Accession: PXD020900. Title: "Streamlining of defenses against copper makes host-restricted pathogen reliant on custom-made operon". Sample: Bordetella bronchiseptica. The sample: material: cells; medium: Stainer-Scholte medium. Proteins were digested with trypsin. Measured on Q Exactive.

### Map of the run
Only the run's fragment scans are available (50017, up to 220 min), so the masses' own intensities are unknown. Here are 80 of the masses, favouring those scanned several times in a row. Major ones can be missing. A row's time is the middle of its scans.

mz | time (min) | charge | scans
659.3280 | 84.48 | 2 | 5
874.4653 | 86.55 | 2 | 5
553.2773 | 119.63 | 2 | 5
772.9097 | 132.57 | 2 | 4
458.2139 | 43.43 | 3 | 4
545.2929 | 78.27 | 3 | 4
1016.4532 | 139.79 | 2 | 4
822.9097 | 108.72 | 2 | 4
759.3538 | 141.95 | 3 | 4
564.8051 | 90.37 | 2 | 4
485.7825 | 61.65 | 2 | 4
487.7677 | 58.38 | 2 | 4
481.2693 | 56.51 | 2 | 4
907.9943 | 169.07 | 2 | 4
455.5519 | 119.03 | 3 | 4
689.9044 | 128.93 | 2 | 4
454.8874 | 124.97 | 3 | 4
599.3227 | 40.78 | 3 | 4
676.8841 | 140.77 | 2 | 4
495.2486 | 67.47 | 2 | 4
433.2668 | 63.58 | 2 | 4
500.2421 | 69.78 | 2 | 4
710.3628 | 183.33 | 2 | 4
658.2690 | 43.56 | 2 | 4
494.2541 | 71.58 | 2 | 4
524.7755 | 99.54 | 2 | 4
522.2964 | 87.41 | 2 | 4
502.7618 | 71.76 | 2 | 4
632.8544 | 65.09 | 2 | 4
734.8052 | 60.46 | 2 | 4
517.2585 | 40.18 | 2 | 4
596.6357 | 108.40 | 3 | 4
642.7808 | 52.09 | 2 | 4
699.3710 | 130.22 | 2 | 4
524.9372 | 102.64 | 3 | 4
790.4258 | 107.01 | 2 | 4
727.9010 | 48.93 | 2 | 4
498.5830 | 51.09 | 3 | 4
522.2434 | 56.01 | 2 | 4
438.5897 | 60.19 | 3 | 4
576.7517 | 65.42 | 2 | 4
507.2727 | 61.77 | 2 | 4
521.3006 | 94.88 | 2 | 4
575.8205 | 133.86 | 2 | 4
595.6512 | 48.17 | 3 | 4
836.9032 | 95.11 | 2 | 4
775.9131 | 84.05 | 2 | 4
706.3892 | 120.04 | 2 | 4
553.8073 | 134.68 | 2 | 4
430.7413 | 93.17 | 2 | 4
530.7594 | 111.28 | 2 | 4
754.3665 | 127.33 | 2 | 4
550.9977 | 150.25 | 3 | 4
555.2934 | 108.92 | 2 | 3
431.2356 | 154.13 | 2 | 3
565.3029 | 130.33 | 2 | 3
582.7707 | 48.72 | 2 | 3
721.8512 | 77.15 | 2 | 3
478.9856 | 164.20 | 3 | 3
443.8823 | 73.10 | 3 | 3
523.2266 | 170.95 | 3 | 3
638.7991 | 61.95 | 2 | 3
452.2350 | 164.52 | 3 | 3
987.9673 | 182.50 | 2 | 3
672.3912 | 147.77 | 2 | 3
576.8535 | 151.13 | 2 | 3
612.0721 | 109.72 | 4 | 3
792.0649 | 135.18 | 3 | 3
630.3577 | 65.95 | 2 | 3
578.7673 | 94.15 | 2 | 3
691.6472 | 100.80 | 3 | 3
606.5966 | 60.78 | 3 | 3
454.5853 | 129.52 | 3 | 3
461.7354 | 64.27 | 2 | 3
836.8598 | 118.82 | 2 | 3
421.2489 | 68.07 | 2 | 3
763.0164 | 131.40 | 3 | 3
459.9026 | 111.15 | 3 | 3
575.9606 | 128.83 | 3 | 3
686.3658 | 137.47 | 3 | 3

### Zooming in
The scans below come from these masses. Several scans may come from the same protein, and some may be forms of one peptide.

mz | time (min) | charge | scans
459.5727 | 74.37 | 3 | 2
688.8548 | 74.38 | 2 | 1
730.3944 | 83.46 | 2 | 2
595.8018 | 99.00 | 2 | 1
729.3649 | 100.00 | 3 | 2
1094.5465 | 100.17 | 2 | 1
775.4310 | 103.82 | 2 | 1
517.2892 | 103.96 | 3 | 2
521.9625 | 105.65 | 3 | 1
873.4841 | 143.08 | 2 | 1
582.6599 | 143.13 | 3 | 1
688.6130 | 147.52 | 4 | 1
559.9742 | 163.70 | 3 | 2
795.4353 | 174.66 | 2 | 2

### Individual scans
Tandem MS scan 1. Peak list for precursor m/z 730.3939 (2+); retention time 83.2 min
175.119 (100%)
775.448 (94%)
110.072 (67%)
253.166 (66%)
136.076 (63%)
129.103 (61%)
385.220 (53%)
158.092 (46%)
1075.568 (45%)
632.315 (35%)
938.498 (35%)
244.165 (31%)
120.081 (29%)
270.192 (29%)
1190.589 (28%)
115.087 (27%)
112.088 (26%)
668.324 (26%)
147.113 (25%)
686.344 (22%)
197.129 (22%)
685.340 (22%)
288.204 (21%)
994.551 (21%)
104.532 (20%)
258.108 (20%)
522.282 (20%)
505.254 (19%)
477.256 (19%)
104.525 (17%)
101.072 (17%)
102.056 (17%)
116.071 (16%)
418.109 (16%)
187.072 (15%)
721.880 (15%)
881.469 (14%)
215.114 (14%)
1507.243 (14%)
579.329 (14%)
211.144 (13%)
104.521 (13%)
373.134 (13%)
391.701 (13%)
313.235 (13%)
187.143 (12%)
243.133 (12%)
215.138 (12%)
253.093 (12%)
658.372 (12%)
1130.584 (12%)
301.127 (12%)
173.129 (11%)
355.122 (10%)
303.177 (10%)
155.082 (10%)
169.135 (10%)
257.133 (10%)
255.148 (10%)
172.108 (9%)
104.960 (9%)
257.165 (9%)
Sequence: LRDHYPVLYAGR (very high)
Peak identities: 175.119 [y1] | 775.448 [y7] | 110.072 [imm(H)] | 253.166 [b2-NH3] | 136.076 [imm(Y)] | 385.220 [b3] | 158.092 [y1-NH3] | 1075.568 [y9] | 938.498 [y8] | 270.192 [b2] | 1190.589 [y10] | 112.088 [imm(R-NH3)] | 668.324 [b5-NH3] | 197.129 [internal-PV] | 685.340 [b5] | 994.551 [b8] | 522.282 [b4] | 505.254 [b4-NH3] | 721.880 [prec-NH3(2+)] | 881.469 [b7] | 215.114 [y2-NH3] | 579.329 [y5] | 391.701 [b6(2+)] | 253.093 [internal-DH] | 301.127 [internal-HY] | 303.177 [y3] | 169.135 [internal-PV-CO]

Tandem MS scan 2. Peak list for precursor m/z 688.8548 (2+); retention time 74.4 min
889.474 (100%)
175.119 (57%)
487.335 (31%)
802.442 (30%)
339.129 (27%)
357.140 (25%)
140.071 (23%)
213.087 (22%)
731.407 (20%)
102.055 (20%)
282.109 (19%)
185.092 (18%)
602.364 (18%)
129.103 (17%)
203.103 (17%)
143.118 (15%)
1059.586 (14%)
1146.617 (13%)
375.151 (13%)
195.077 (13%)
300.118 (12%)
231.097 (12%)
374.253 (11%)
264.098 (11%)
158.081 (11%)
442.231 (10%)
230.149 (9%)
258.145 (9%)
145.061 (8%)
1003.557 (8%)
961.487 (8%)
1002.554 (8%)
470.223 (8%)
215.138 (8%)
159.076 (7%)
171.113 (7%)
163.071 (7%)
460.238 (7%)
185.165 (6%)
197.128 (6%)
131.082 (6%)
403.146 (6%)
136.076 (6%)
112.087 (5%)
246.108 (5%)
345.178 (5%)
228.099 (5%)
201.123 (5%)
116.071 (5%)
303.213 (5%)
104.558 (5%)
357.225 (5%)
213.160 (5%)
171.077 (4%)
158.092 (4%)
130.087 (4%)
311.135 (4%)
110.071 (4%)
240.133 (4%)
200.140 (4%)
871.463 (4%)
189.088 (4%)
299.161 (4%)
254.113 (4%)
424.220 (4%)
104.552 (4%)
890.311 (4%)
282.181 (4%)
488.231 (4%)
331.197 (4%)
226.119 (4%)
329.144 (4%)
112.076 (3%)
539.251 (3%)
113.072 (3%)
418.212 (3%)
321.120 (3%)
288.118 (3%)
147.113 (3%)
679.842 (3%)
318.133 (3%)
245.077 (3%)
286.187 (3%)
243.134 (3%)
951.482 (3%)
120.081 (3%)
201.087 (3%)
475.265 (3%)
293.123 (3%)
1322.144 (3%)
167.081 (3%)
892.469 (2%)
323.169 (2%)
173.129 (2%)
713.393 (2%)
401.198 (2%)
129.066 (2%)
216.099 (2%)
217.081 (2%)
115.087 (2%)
Sequence: ETSGISAEDIAKR (very high)
Peak identities: 889.474 [y8] | 175.119 [y1] | 487.335 [y4] | 802.442 [y7] | 357.140 [b4-H2O] | 213.087 [b2-H2O] | 731.407 [y6] | 102.055 [a1] | 602.364 [y5] | 203.103 [a2] | 143.118 [internal-GI-CO] | 1059.586 [y10] | 1146.617 [y11] | 375.151 [b4] | 300.118 [b3-H2O] | 231.097 [b2] | 374.253 [y3] | 258.145 [internal-SGI] | 145.061 [internal-SG] | 1003.557 [y9 isotope] | 1002.554 [y9] | 470.223 [b5-H2O] | 159.076 [internal-SA] | 171.113 [internal-GI] | 460.238 [a5] | 131.082 [internal-SA-CO] | 403.146 [internal-SAED] | 112.087 [imm(R-NH3)] | 246.108 [internal-TSG] | 345.178 [internal-SGIS] | 228.099 [internal-TSG-H2O] | 201.123 [internal-IS] | 303.213 [y2] | 357.225 [y3-NH3] | 171.077 [internal-TS-H2O] | 158.092 [y1-NH3] | 240.133 [internal-SGI-H2O] | 200.140 [internal-AK] | 871.463 [y8-H2O] | 189.088 [internal-TS] | 488.231 [b5] | 288.118 [internal-SAE] | 679.842 [prec-H2O(2+)] | 318.133 [b3] | 245.077 [internal-ED] | 286.187 [y2-NH3] | 201.087 [internal-AE] | 173.129 [internal-IS-CO] | 713.393 [y6-H2O] | 217.081 [internal-ED-CO]

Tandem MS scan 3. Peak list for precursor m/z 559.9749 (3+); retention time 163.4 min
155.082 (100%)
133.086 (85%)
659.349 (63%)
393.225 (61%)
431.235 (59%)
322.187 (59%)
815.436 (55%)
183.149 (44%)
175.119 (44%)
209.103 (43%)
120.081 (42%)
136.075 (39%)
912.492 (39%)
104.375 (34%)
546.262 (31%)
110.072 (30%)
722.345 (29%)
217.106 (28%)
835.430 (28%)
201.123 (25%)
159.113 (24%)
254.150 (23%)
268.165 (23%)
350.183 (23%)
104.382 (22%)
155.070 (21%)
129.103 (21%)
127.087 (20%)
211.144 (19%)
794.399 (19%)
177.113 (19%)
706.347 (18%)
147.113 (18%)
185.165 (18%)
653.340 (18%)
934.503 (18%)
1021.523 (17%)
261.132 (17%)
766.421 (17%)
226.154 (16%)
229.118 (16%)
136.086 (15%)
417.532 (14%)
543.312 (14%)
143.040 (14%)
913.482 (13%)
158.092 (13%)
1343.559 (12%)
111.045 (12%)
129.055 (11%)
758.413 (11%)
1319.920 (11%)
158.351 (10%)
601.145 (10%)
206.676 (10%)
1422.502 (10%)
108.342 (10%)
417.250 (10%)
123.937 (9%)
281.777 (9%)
Sequence: AHLAPYLPGVLDAQGR (very high)
Peak identities: 659.349 [y6] | 393.225 [b4] | 431.235 [y4] | 322.187 [b3] | 815.436 [y8] | 175.119 [y1] | 209.103 [b2] | 136.075 [imm(Y)] | 912.492 [y9] | 546.262 [y5] | 110.072 [imm(H)] | 254.150 [internal-PGV] | 268.165 [internal-LPG] | 653.340 [b6] | 766.421 [b7] | 158.092 [y1-NH3] | 758.413 [y7]

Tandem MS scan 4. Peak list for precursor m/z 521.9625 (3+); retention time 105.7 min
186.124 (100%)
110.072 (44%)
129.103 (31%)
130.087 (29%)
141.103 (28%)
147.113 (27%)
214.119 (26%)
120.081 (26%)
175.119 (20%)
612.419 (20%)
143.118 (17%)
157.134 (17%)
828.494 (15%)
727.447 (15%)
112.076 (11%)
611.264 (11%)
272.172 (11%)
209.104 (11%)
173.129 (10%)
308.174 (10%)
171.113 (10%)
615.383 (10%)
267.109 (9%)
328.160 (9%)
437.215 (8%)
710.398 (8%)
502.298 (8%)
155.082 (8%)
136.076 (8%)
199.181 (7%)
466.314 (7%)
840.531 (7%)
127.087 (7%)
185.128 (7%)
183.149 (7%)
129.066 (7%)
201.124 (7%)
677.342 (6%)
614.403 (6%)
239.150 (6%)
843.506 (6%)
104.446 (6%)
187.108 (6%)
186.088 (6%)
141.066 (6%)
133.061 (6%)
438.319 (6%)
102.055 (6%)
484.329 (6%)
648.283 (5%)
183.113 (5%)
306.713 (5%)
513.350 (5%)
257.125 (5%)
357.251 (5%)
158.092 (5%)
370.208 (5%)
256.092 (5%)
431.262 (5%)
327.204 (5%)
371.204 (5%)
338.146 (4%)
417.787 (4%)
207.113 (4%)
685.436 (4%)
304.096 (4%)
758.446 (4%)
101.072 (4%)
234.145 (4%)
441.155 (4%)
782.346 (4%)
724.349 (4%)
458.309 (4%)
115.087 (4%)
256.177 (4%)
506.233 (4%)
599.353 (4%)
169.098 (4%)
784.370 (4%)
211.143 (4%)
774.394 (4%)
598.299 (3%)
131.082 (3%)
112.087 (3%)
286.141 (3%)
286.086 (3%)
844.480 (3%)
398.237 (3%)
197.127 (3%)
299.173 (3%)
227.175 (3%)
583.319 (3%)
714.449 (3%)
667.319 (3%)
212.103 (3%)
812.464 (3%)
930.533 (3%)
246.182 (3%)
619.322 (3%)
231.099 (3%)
Sequence: VAHEC[+71.0371]ILDVRPLK (high)
Peak identities: 110.072 [imm(H)] | 129.103 [y1-H2O] | 130.087 [y1-NH3] | 147.113 [y1] | 612.419 [y5] | 143.118 [a2] | 727.447 [y6] | 611.264 [b5] | 308.174 [b3] | 171.113 [b2] | 437.215 [b4] | 466.314 [internal-VRPL] | 840.531 [y7] | 102.055 [imm(E)] | 306.713 [y5(2+)] | 513.350 [y4] | 357.251 [y3] | 371.204 [internal-DVR] | 338.146 [internal-AHE] | 441.155 [internal-HEC[+71.0371]] | 724.349 [b6] | 112.087 [imm(R-NH3)]

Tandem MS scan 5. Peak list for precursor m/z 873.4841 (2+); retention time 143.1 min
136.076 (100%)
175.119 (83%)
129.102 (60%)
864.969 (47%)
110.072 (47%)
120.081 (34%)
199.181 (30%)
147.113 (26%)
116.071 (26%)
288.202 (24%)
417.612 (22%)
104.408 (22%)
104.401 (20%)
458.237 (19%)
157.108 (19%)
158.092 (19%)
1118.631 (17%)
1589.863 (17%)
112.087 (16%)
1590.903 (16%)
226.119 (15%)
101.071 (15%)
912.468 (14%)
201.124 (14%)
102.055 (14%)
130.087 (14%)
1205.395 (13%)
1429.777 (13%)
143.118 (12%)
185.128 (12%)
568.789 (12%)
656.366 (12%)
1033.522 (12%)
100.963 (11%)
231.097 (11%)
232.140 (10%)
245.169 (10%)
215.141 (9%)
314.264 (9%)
Sequence: RATEVAILNANYIAAR (high)
Peak identities: 136.076 [imm(Y)] | 175.119 [y1] | 864.969 [prec-NH3(2+)] | 458.237 [b4] | 157.108 [y1-H2O] | 158.092 [y1-NH3] | 1118.631 [y10] | 1589.863 [y15] | 112.087 [imm(R-NH3)] | 102.055 [imm(E)] | 1429.777 [b13]

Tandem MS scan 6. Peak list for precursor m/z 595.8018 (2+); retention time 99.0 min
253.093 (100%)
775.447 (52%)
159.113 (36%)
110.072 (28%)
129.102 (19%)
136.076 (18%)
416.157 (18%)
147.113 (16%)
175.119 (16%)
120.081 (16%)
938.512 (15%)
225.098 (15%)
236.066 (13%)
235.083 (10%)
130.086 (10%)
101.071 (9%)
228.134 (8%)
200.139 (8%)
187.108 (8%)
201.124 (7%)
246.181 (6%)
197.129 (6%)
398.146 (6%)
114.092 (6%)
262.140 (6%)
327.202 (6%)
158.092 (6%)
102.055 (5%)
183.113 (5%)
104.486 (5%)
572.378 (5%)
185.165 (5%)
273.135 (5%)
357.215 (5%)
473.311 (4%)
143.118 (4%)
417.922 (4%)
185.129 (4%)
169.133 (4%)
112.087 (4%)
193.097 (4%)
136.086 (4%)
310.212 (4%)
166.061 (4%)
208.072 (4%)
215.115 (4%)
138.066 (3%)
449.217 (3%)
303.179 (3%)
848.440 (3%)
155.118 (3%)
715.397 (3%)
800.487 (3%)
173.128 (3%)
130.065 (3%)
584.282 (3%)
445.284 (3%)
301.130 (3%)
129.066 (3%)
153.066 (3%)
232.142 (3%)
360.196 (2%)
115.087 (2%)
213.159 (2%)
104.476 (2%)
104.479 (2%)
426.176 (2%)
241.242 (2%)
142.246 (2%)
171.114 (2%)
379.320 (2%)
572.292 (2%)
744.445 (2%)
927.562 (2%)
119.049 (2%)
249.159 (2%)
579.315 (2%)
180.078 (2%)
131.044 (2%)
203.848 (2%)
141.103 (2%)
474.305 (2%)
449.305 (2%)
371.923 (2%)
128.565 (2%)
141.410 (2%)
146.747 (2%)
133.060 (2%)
Relative to scan 1, the neutral mass is about 269.18 Da lighter. Recurring here: that scan's y1, y3, y7 and y8. Shifted by that mass: that scan's b4 to 253.093 (b2 here), b5 to 416.157 (b3 here).
Sequence: DHYPVLYAGR (very high)
Peak identities: 253.093 [b2] | 775.447 [y7] | 110.072 [imm(H)] | 136.076 [imm(Y)] | 416.157 [b3] | 175.119 [y1] | 938.512 [y8] | 225.098 [a2] | 235.083 [b2-H2O] | 101.071 [internal-AG-CO] | 197.129 [internal-PV] | 398.146 [b3-H2O] | 158.092 [y1-NH3] | 185.165 [internal-VL-CO] | 273.135 [internal-HY-CO] | 169.133 [internal-PV-CO] | 112.087 [imm(R-NH3)] | 310.212 [internal-PVL] | 215.115 [y2-NH3] | 449.217 [y4-NH3] | 303.179 [y3] | 301.130 [internal-HY] | 129.066 [internal-AG] | 232.142 [y2] | 213.159 [internal-VL]

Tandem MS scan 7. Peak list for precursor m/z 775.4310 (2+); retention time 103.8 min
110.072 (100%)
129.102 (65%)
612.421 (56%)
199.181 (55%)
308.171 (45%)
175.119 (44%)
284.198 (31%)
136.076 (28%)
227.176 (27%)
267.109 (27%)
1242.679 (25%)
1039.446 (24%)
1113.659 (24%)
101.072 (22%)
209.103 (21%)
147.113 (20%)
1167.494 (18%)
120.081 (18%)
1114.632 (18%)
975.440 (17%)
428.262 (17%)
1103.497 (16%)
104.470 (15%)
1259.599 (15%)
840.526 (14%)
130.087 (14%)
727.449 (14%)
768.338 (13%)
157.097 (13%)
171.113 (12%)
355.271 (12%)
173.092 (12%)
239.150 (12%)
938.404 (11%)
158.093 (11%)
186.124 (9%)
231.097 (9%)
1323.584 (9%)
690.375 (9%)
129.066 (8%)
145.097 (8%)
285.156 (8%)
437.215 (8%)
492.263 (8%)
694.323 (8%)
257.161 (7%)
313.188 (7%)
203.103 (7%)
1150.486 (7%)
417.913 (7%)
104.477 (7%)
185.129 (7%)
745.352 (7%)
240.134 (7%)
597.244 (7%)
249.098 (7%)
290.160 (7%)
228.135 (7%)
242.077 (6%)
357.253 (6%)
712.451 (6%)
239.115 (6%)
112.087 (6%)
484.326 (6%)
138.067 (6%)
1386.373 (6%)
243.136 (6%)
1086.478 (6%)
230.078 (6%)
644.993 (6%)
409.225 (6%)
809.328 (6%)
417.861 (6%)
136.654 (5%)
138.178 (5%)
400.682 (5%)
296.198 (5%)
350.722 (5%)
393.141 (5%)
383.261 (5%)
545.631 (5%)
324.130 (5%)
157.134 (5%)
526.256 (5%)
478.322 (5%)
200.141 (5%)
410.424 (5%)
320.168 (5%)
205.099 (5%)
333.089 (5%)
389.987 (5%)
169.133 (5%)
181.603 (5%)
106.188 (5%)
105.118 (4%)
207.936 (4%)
Relative to scan 4, this peptide measures about 14.02 Da lighter. Shared peaks include scan 4's b2, b3, b4, y1, y3, y5, y6 and y7. Moved by the same mass: scan 4's b5 to 597.244.
Sequence: VAHEC[+57.0215]ILDVRPLK (very high)
Peak identities: 110.072 [imm(H)] | 129.102 [y1-H2O] | 612.421 [y5] | 308.171 [b3] | 1242.679 [y10] | 1113.659 [y9] | 147.113 [y1] | 840.526 [y7] | 130.087 [y1-NH3] | 727.449 [y6] | 171.113 [b2] | 690.375 [y11(2+)] | 437.215 [b4] | 597.244 [b5] | 290.160 [b3-H2O] | 357.253 [y3] | 112.087 [imm(R-NH3)]

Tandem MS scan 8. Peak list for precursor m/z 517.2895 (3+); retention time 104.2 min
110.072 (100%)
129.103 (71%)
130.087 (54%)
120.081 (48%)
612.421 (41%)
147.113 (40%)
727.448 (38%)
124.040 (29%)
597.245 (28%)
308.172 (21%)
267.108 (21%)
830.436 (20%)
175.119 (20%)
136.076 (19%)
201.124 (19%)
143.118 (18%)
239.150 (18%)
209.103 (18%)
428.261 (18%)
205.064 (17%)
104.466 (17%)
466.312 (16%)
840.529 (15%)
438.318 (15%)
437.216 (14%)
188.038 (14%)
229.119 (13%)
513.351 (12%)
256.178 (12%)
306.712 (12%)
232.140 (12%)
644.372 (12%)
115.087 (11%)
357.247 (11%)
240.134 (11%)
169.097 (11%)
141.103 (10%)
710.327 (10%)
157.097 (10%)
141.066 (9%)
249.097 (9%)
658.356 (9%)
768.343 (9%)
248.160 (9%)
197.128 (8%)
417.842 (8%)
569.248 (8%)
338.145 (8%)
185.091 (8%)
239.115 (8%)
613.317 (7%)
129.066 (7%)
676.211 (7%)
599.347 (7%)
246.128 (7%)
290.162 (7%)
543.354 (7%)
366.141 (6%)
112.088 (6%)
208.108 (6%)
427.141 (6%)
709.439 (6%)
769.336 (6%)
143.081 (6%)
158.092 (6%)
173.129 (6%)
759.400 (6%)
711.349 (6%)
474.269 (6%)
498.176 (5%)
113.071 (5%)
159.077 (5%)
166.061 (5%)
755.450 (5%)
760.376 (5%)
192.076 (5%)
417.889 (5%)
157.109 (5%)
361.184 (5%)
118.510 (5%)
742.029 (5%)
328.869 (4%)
The same neutral mass as scan 7, in a different charge state and at about the same time. The peaks in common include that scan's b3, b4, b5, y1, y3, y5, y6 and y7.
Sequence: VAHEC[+57.0215]ILDVRPLK (very high)
Peak identities: 110.072 [imm(H)] | 129.103 [y1-H2O] | 130.087 [y1-NH3] | 612.421 [y5] | 147.113 [y1] | 727.448 [y6] | 597.245 [b5] | 308.172 [b3] | 143.118 [a2] | 466.312 [internal-VRPL] | 840.529 [y7] | 437.216 [b4] | 513.351 [y4] | 306.712 [y5(2+)] | 357.247 [y3] | 710.327 [b6] | 569.248 [a5] | 338.145 [internal-AHE] | 290.162 [b3-H2O] | 112.088 [imm(R-NH3)] | 427.141 [internal-HEC[+57.0215]] | 709.439 [y6-H2O] | 498.176 [internal-AHEC[+57.0215]]

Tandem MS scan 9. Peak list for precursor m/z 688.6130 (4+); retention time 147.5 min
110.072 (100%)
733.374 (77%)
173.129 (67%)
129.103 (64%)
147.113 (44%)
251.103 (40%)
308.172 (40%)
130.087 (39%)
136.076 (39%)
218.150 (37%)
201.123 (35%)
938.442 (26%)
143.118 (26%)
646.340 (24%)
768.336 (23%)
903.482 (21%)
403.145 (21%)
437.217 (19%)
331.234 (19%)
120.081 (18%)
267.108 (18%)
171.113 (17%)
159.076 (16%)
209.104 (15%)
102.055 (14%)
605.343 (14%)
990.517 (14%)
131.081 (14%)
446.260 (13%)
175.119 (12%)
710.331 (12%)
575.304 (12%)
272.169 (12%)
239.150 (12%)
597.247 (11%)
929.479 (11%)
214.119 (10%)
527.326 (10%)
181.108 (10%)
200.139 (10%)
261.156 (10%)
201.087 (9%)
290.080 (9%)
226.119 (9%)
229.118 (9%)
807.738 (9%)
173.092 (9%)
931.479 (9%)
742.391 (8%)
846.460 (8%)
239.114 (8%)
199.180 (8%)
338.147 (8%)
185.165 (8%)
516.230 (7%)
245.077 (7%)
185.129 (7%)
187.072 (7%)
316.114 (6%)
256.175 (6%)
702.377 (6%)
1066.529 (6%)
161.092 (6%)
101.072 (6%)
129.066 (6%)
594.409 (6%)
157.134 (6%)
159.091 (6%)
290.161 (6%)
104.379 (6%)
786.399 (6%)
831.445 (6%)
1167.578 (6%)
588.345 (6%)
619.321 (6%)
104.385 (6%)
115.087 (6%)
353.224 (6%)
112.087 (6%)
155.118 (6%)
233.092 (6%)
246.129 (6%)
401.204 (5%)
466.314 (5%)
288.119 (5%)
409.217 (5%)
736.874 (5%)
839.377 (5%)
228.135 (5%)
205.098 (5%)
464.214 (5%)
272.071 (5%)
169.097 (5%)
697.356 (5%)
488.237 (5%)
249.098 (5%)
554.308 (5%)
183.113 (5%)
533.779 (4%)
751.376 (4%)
Relative to scan 7, this peptide measures about 1201.58 Da heavier. Shared peaks include scan 7's b2, b3, b4, b5 and y1.
Sequence: VAHEC[+57.0215]ILDVRPLKETSGISAEDIAK (very high)
Peak identities: 110.072 [imm(H)] | 733.374 [y7] | 129.103 [y1-H2O] | 147.113 [y1] | 308.172 [b3] | 130.087 [y1-NH3] | 218.150 [y2] | 201.123 [y2-NH3] | 938.442 [b8] | 143.118 [a2] | 646.340 [y6] | 903.482 [y9] | 403.145 [internal-SAED] | 437.217 [b4] | 331.234 [y3] | 267.108 [internal-HE] | 171.113 [b2] | 159.076 [internal-SA] | 209.104 [internal-AH] | 102.055 [imm(E)] | 605.343 [y17(3+)] | 990.517 [y10] | 131.081 [internal-SA-CO] | 446.260 [y4] | 710.331 [b6] | 575.304 [y5] | 597.247 [b5] | 181.108 [internal-AH-CO] | 200.139 [y2-H2O] | 201.087 [internal-AE] | 290.080 [internal-EC[+57.0215]] | 229.118 [internal-LD] | 807.738 [b22(3+)] | 173.092 [internal-AE-CO] | 846.460 [y8] | 239.114 [internal-HE-CO] | 338.147 [internal-AHE] | 245.077 [internal-ED] | 185.129 [internal-IA] | 316.114 [internal-AED] | 256.175 [internal-VR] | 702.377 [b12(2+)] | 157.134 [internal-IA-CO] | 290.161 [b3-H2O] | 112.087 [imm(R-NH3)] | 401.204 [internal-ISAE] | 466.314 [internal-VRPL] | 288.119 [internal-SAE] | 409.217 [a4] | 272.071 [internal-EC[+57.0215]-H2O] | 249.098 [internal-HE-H2O] | 554.308 [b14(3+)]

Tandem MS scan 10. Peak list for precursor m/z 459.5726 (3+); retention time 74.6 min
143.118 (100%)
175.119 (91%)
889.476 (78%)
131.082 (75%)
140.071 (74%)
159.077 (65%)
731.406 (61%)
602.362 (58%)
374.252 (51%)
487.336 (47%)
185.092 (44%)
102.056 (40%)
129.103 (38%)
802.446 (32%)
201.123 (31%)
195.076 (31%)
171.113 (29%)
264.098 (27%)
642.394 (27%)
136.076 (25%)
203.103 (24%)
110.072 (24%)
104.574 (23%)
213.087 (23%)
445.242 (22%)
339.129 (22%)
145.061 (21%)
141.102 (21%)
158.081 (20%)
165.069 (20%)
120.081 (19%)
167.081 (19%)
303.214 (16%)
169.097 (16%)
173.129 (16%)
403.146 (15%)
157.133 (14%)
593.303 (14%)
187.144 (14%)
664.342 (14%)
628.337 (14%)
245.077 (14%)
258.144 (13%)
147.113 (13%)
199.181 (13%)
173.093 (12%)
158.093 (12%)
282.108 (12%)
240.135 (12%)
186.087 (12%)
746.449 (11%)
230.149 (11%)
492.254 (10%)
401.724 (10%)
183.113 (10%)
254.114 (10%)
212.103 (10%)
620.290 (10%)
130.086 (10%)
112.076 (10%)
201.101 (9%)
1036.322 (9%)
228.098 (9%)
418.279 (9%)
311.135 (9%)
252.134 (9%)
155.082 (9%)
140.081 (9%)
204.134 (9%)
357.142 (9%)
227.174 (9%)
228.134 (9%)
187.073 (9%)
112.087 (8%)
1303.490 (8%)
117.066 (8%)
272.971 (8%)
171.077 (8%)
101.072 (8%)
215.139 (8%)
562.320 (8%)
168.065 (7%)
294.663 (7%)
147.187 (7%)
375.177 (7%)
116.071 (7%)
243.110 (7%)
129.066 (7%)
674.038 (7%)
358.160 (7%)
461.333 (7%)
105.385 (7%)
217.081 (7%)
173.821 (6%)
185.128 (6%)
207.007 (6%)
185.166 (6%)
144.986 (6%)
The same neutral mass as scan 2, in a different charge state and at about the same time. Recurring here: scan 2's y1, y2, y3, y4, y5, y6, y7 and y8.
Sequence: ETSGISAEDIAKR (very high)
Peak identities: 175.119 [y1] | 889.476 [y8] | 731.406 [y6] | 602.362 [y5] | 374.252 [y3] | 487.336 [y4] | 102.056 [a1] | 802.446 [y7] | 203.103 [a2] | 213.087 [b2-H2O] | 445.242 [y8(2+)] | 303.214 [y2] | 403.146 [internal-SAED] | 258.144 [internal-SGI] | 158.093 [y1-NH3] | 240.135 [internal-SGI-H2O] | 401.724 [y7(2+)] | 357.142 [b4-H2O] | 112.087 [imm(R-NH3)] | 358.160 [internal-EDI]

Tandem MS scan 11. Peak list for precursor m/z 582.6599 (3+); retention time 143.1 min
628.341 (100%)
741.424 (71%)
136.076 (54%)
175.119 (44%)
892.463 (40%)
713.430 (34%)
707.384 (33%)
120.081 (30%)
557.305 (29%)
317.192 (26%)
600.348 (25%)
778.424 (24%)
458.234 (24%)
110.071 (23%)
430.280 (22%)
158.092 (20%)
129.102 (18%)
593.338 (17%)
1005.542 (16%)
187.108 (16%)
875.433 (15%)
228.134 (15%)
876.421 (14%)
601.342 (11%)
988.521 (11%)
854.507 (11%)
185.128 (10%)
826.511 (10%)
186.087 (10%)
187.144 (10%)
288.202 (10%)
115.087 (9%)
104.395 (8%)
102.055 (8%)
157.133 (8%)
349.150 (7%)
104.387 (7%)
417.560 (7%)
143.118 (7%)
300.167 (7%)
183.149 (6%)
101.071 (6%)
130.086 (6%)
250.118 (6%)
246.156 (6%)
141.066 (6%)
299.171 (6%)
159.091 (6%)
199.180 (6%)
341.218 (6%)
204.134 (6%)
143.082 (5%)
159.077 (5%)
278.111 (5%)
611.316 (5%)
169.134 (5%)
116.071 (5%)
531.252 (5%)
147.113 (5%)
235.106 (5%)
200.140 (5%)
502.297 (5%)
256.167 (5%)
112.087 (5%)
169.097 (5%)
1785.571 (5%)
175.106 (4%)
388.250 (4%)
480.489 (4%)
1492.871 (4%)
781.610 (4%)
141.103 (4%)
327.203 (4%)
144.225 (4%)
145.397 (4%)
Sequence: RATEVAILNANYIAAR (very high)
Peak identities: 628.341 [b6] | 741.424 [b7] | 136.076 [imm(Y)] | 175.119 [y1] | 892.463 [y8] | 713.430 [a7] | 707.384 [y6] | 557.305 [b5] | 317.192 [y3] | 600.348 [a6] | 778.424 [y7] | 458.234 [b4] | 430.280 [y4] | 158.092 [y1-NH3] | 593.338 [y5] | 1005.542 [y9] | 875.433 [y8-NH3] | 228.134 [internal-LN] | 988.521 [y9-NH3] | 854.507 [b8] | 185.128 [internal-AI] | 826.511 [a8] | 186.087 [internal-NA] | 115.087 [internal-AA-CO] | 102.055 [imm(E)] | 157.133 [internal-AI-CO] | 349.150 [internal-ANY] | 300.167 [y3-NH3] | 250.118 [internal-NY-CO] | 246.156 [y2] | 299.171 [internal-LNA] | 341.218 [internal-ILN] | 143.082 [internal-AA] | 278.111 [internal-NY] | 611.316 [b6-NH3] | 200.140 [internal-LN-CO] | 256.167 [internal-IAA] | 112.087 [imm(R-NH3)]

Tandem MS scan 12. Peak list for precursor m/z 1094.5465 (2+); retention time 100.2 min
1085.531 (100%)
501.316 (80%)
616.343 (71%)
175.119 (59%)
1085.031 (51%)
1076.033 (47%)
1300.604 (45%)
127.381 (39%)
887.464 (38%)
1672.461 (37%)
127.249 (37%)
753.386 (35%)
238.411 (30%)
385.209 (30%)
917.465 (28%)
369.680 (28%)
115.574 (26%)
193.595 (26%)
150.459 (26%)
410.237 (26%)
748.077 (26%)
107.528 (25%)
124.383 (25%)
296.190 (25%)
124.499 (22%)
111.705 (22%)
Sequence: AEIAQIESGERDRDDNVLR picked at isotope +2 (high)
Peak identities: 1085.531 [prec-NH3(2+) isotope] | 501.316 [y4] | 616.343 [y5] | 175.119 [y1] | 1085.031 [prec-NH3(2+)] | 887.464 [y7] | 385.209 [b4]

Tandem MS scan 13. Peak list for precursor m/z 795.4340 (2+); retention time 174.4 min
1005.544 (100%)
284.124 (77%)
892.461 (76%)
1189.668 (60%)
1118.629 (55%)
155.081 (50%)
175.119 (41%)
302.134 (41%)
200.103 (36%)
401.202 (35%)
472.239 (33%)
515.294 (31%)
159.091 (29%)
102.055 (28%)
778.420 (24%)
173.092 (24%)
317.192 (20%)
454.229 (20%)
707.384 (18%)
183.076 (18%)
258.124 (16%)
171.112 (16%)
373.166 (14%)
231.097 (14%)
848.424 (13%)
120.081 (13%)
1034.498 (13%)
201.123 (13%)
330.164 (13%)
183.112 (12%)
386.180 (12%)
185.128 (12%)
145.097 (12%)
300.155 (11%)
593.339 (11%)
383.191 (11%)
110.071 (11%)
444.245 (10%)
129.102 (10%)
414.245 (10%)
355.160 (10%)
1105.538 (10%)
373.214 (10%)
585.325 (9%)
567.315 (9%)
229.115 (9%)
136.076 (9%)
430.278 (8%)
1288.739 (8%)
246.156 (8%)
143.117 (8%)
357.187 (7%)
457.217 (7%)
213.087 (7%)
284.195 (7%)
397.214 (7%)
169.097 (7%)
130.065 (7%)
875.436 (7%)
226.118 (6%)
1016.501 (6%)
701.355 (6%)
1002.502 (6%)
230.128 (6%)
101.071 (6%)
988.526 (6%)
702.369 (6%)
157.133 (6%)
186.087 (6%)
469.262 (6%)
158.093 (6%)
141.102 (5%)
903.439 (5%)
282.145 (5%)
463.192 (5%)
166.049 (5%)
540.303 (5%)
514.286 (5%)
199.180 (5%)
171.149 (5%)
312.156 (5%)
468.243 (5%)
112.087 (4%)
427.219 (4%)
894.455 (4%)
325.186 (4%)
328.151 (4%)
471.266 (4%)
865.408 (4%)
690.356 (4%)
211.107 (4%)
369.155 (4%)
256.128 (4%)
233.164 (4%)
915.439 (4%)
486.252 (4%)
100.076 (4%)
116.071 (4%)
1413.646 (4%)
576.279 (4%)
Relative to scan 5, this peptide measures about 156.10 Da lighter. Recurring here: that scan's y1 and y10. Moved by the same mass: scan 5's b4 to 302.134 (b3 here).
Sequence: ATEVAILNANYIAAR (very high)
Peak identities: 1005.544 [y9] | 284.124 [b3-H2O] | 892.461 [y8] | 1189.668 [y11] | 1118.629 [y10] | 155.081 [b2-H2O] | 175.119 [y1] | 302.134 [b3] | 401.202 [b4] | 472.239 [b5] | 102.055 [imm(E)] | 778.420 [y7] | 173.092 [b2] | 317.192 [y3] | 454.229 [b5-H2O] | 707.384 [y6] | 171.112 [internal-VA] | 231.097 [internal-TE] | 330.164 [internal-TEV] | 185.128 [internal-AI] | 145.097 [a2] | 300.155 [internal-EVA] | 593.339 [y5] | 383.191 [b4-H2O] | 444.245 [a5] | 585.325 [b6] | 567.315 [b6-H2O] | 136.076 [imm(Y)] | 430.278 [y4] | 1288.739 [y12] | 246.156 [y2] | 143.117 [internal-VA-CO] | 213.087 [internal-TE-H2O] | 284.195 [internal-VAI] | 875.436 [y8-NH3] | 988.526 [y9-NH3] | 157.133 [internal-AI-CO] | 186.087 [internal-NA] | 158.093 [y1-NH3] | 282.145 [internal-EVA-H2O] | 463.192 [internal-NANY] | 312.156 [internal-TEV-H2O] | 112.087 [imm(R-NH3)] | 690.356 [y6-NH3]
Looks chimeric with: AQWAVVSQTGNHAWFADTPAAR, charge 3, m/z 795.39; its peaks: 200.103 [b2] | 386.180 [b3] | 414.245 [y4] | 457.217 [b4] | 515.294 [y5] | 701.355 [y7] | 848.424 [y8] | 1034.498 [y9] | 1105.538 [y10]

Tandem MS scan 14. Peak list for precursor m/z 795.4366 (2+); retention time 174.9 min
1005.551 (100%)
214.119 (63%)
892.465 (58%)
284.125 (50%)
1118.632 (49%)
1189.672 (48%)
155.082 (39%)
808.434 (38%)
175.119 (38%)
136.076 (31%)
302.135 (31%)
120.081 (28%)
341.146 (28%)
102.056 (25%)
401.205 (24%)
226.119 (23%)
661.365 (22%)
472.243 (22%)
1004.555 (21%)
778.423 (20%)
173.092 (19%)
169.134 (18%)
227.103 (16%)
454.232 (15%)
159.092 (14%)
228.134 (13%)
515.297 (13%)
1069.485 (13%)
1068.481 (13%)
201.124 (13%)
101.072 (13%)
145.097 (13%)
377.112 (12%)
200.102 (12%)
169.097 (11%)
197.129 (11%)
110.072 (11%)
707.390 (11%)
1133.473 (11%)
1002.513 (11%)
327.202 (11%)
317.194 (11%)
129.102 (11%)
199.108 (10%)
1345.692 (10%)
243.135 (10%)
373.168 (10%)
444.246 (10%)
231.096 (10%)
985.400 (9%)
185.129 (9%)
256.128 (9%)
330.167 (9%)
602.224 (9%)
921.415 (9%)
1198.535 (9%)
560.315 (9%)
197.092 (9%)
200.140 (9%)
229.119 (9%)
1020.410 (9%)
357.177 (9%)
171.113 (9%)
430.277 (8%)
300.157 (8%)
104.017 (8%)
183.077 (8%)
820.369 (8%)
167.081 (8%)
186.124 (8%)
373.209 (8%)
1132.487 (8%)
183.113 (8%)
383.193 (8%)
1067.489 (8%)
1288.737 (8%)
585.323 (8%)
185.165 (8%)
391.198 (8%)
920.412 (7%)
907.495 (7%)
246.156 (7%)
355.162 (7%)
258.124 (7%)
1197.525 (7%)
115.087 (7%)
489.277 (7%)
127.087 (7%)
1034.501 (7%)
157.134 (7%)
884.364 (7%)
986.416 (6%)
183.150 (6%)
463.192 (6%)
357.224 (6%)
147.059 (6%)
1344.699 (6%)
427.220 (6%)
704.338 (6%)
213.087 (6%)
Same precursor as scan 13. The peaks in common include that scan's y4, y6, y7, y8, y9, y10, y11 and y12.
Sequence: ATEVAILNANYIAAR (very high)
Peak identities: 1005.551 [y9] | 892.465 [y8] | 284.125 [b3-H2O] | 1118.632 [y10] | 1189.672 [y11] | 155.082 [b2-H2O] | 175.119 [y1] | 136.076 [imm(Y)] | 302.135 [b3] | 102.056 [imm(E)] | 401.205 [b4] | 472.243 [b5] | 778.423 [y7] | 173.092 [b2] | 454.232 [b5-H2O] | 228.134 [internal-LN] | 201.124 [internal-EV-CO] | 145.097 [a2] | 707.390 [y6] | 317.194 [y3] | 444.246 [a5] | 231.096 [internal-TE] | 185.129 [internal-AI] | 330.167 [internal-TEV] | 200.140 [internal-LN-CO] | 229.119 [internal-EV] | 171.113 [internal-VA] | 430.277 [y4] | 300.157 [internal-EVA] | 373.209 [a4] | 383.193 [b4-H2O] | 1288.737 [y12] | 585.323 [b6] | 391.198 [internal-NYI] | 246.156 [y2] | 157.134 [internal-AI-CO] | 463.192 [internal-NANY] | 213.087 [internal-TE-H2O]

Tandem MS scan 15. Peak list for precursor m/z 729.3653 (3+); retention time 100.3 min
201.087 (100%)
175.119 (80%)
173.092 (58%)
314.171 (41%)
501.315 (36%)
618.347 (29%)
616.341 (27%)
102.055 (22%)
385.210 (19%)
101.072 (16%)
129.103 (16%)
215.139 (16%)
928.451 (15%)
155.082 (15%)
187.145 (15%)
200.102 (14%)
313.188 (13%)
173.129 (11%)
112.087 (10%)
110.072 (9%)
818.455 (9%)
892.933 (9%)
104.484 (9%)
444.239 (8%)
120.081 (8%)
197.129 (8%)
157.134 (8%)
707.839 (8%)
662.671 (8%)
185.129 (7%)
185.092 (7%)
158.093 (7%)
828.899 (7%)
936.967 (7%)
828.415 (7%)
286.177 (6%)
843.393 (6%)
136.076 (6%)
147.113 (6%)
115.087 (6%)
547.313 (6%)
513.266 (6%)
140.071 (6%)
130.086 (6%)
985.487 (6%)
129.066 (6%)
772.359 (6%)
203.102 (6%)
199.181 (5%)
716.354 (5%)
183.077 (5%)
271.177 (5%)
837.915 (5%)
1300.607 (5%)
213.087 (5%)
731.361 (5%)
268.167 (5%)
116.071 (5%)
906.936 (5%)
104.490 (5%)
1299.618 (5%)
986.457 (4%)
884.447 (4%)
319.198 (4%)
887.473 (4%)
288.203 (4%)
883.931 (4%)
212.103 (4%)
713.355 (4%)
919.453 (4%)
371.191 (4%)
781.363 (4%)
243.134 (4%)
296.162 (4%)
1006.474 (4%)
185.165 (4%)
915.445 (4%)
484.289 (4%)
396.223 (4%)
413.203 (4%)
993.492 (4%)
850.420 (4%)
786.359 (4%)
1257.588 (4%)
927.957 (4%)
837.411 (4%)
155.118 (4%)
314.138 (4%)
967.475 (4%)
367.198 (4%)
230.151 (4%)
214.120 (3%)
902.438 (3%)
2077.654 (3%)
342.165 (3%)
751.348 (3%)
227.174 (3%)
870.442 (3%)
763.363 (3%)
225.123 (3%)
Sequence: AEIAQIESGERDRDDNVLR (very high)
Peak identities: 201.087 [b2] | 175.119 [y1] | 173.092 [a2] | 314.171 [b3] | 501.315 [y4] | 616.341 [y5] | 102.055 [imm(E)] | 385.210 [b4] | 101.072 [imm(Q)] | 215.139 [internal-EI-CO] | 928.451 [y16-NH3(2+)] | 200.102 [internal-AQ] | 313.188 [internal-IAQ] | 112.087 [imm(R-NH3)] | 892.933 [y15-NH3(2+)] | 444.239 [y7(2+)] | 157.134 [internal-IA-CO] | 707.839 [y12-NH3(2+)] | 662.671 [y17(3+)] | 185.129 [internal-IA] | 158.093 [y1-NH3] | 828.899 [y14-NH3(2+)] | 936.967 [y16(2+)] | 828.415 [y14-H2O(2+)] | 286.177 [a3] | 843.393 [b15(2+)] | 513.266 [b5] | 985.487 [y8-NH3] | 772.359 [y13-NH3(2+)] | 716.354 [y12(2+)] | 183.077 [b2-H2O] | 271.177 [y2-NH3] | 837.915 [y14(2+) isotope] | 731.361 [y6] | 1299.618 [b12] | 887.473 [y7] | 288.203 [y2] | 713.355 [y6-H2O] | 371.191 [internal-QIE] | 243.134 [internal-EI] | 296.162 [b3-H2O] | 1006.474 [b18(2+)] | 484.289 [y4-NH3] | 993.492 [y17(2+)] | 927.957 [y16-H2O(2+)] | 837.411 [y14(2+)] | 367.198 [b4-H2O] | 214.120 [internal-NV] | 870.442 [y7-NH3] | 225.123 [internal-EI-H2O]

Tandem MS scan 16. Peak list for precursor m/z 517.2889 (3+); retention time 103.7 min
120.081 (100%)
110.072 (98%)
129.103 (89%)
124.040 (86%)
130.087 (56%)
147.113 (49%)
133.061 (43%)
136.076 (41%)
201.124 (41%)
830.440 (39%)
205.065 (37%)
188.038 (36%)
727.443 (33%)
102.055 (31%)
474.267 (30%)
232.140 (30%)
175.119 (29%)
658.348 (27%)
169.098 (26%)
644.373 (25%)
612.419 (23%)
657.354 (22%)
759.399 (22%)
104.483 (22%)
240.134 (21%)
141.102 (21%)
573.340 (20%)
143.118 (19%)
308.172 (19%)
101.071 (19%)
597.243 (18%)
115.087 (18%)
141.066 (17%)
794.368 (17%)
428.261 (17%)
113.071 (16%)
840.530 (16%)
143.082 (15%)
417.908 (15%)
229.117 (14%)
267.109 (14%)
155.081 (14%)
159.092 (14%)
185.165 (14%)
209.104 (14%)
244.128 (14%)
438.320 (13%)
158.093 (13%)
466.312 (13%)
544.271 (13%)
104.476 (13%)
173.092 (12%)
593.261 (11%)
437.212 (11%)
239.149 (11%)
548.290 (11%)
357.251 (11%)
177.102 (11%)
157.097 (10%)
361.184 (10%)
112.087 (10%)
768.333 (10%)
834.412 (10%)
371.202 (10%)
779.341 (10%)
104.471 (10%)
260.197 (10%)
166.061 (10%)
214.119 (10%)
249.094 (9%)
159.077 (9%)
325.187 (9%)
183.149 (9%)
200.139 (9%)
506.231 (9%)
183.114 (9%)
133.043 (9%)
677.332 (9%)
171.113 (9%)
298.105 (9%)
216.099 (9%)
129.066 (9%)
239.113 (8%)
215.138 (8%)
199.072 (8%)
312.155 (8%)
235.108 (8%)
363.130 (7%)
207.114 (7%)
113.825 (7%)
Same precursor as scan 8. Shared peaks include that scan's b3, b4, b5, y1, y3, y5, y6 and y7.
Sequence: VAHEC[+57.0215]ILDVRPLK (very high)
Peak identities: 110.072 [imm(H)] | 129.103 [y1-H2O] | 130.087 [y1-NH3] | 147.113 [y1] | 727.443 [y6] | 102.055 [imm(E)] | 612.419 [y5] | 143.118 [a2] | 308.172 [b3] | 597.243 [b5] | 840.530 [y7] | 466.312 [internal-VRPL] | 437.212 [b4] | 357.251 [y3] | 112.087 [imm(R-NH3)] | 371.202 [internal-DVR] | 260.197 [y2] | 133.043 [imm(C(cam))] | 171.113 [b2]
Looks chimeric with: GM[+15.9949]ADAVLEGR, charge 2, m/z 517.75; its peaks: 175.119 [y1] | 205.065 [b2] | 232.140 [y2] | 361.184 [y3] | 474.267 [y4] | 573.340 [y5] | 644.373 [y6] | 759.399 [y7] | 830.440 [y8]

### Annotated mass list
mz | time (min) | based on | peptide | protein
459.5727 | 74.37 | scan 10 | ETSGISAEDIAKR | gcvP
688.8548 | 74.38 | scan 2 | ETSGISAEDIAKR | gcvP
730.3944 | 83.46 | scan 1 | LRDHYPVLYAGR | gcvP
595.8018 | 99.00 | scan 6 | DHYPVLYAGR | gcvP
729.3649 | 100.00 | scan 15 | AEIAQIESGERDRDDNVLR | gcvP
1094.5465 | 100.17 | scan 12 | AEIAQIESGERDRDDNVLR picked at isotope +2 | gcvP
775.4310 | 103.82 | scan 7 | VAHEC[+57.0215]ILDVRPLK | gcvP
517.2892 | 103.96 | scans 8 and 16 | VAHEC[+57.0215]ILDVRPLK | gcvP
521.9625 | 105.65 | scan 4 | VAHEC[+71.0371]ILDVRPLK | gcvP
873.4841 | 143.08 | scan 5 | RATEVAILNANYIAAR | gcvP
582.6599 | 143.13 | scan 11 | RATEVAILNANYIAAR | gcvP
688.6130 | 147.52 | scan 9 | VAHEC[+57.0215]ILDVRPLKETSGISAEDIAK | gcvP
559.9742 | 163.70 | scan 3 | AHLAPYLPGVLDAQGR | gcvP
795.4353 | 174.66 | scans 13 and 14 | ATEVAILNANYIAAR | gcvP

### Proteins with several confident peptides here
- Scans 1, 2, 3, 4, 5, 6, 7, 8, 9, 10, 11, 12, 13, 14, 15 and 16: 9 peptides of Glycine dehydrogenase (decarboxylating) (gcvP, Q7WP29). These scans cover residues 721-736, 774-801, 805-830 and 874-892 of its 954 residues.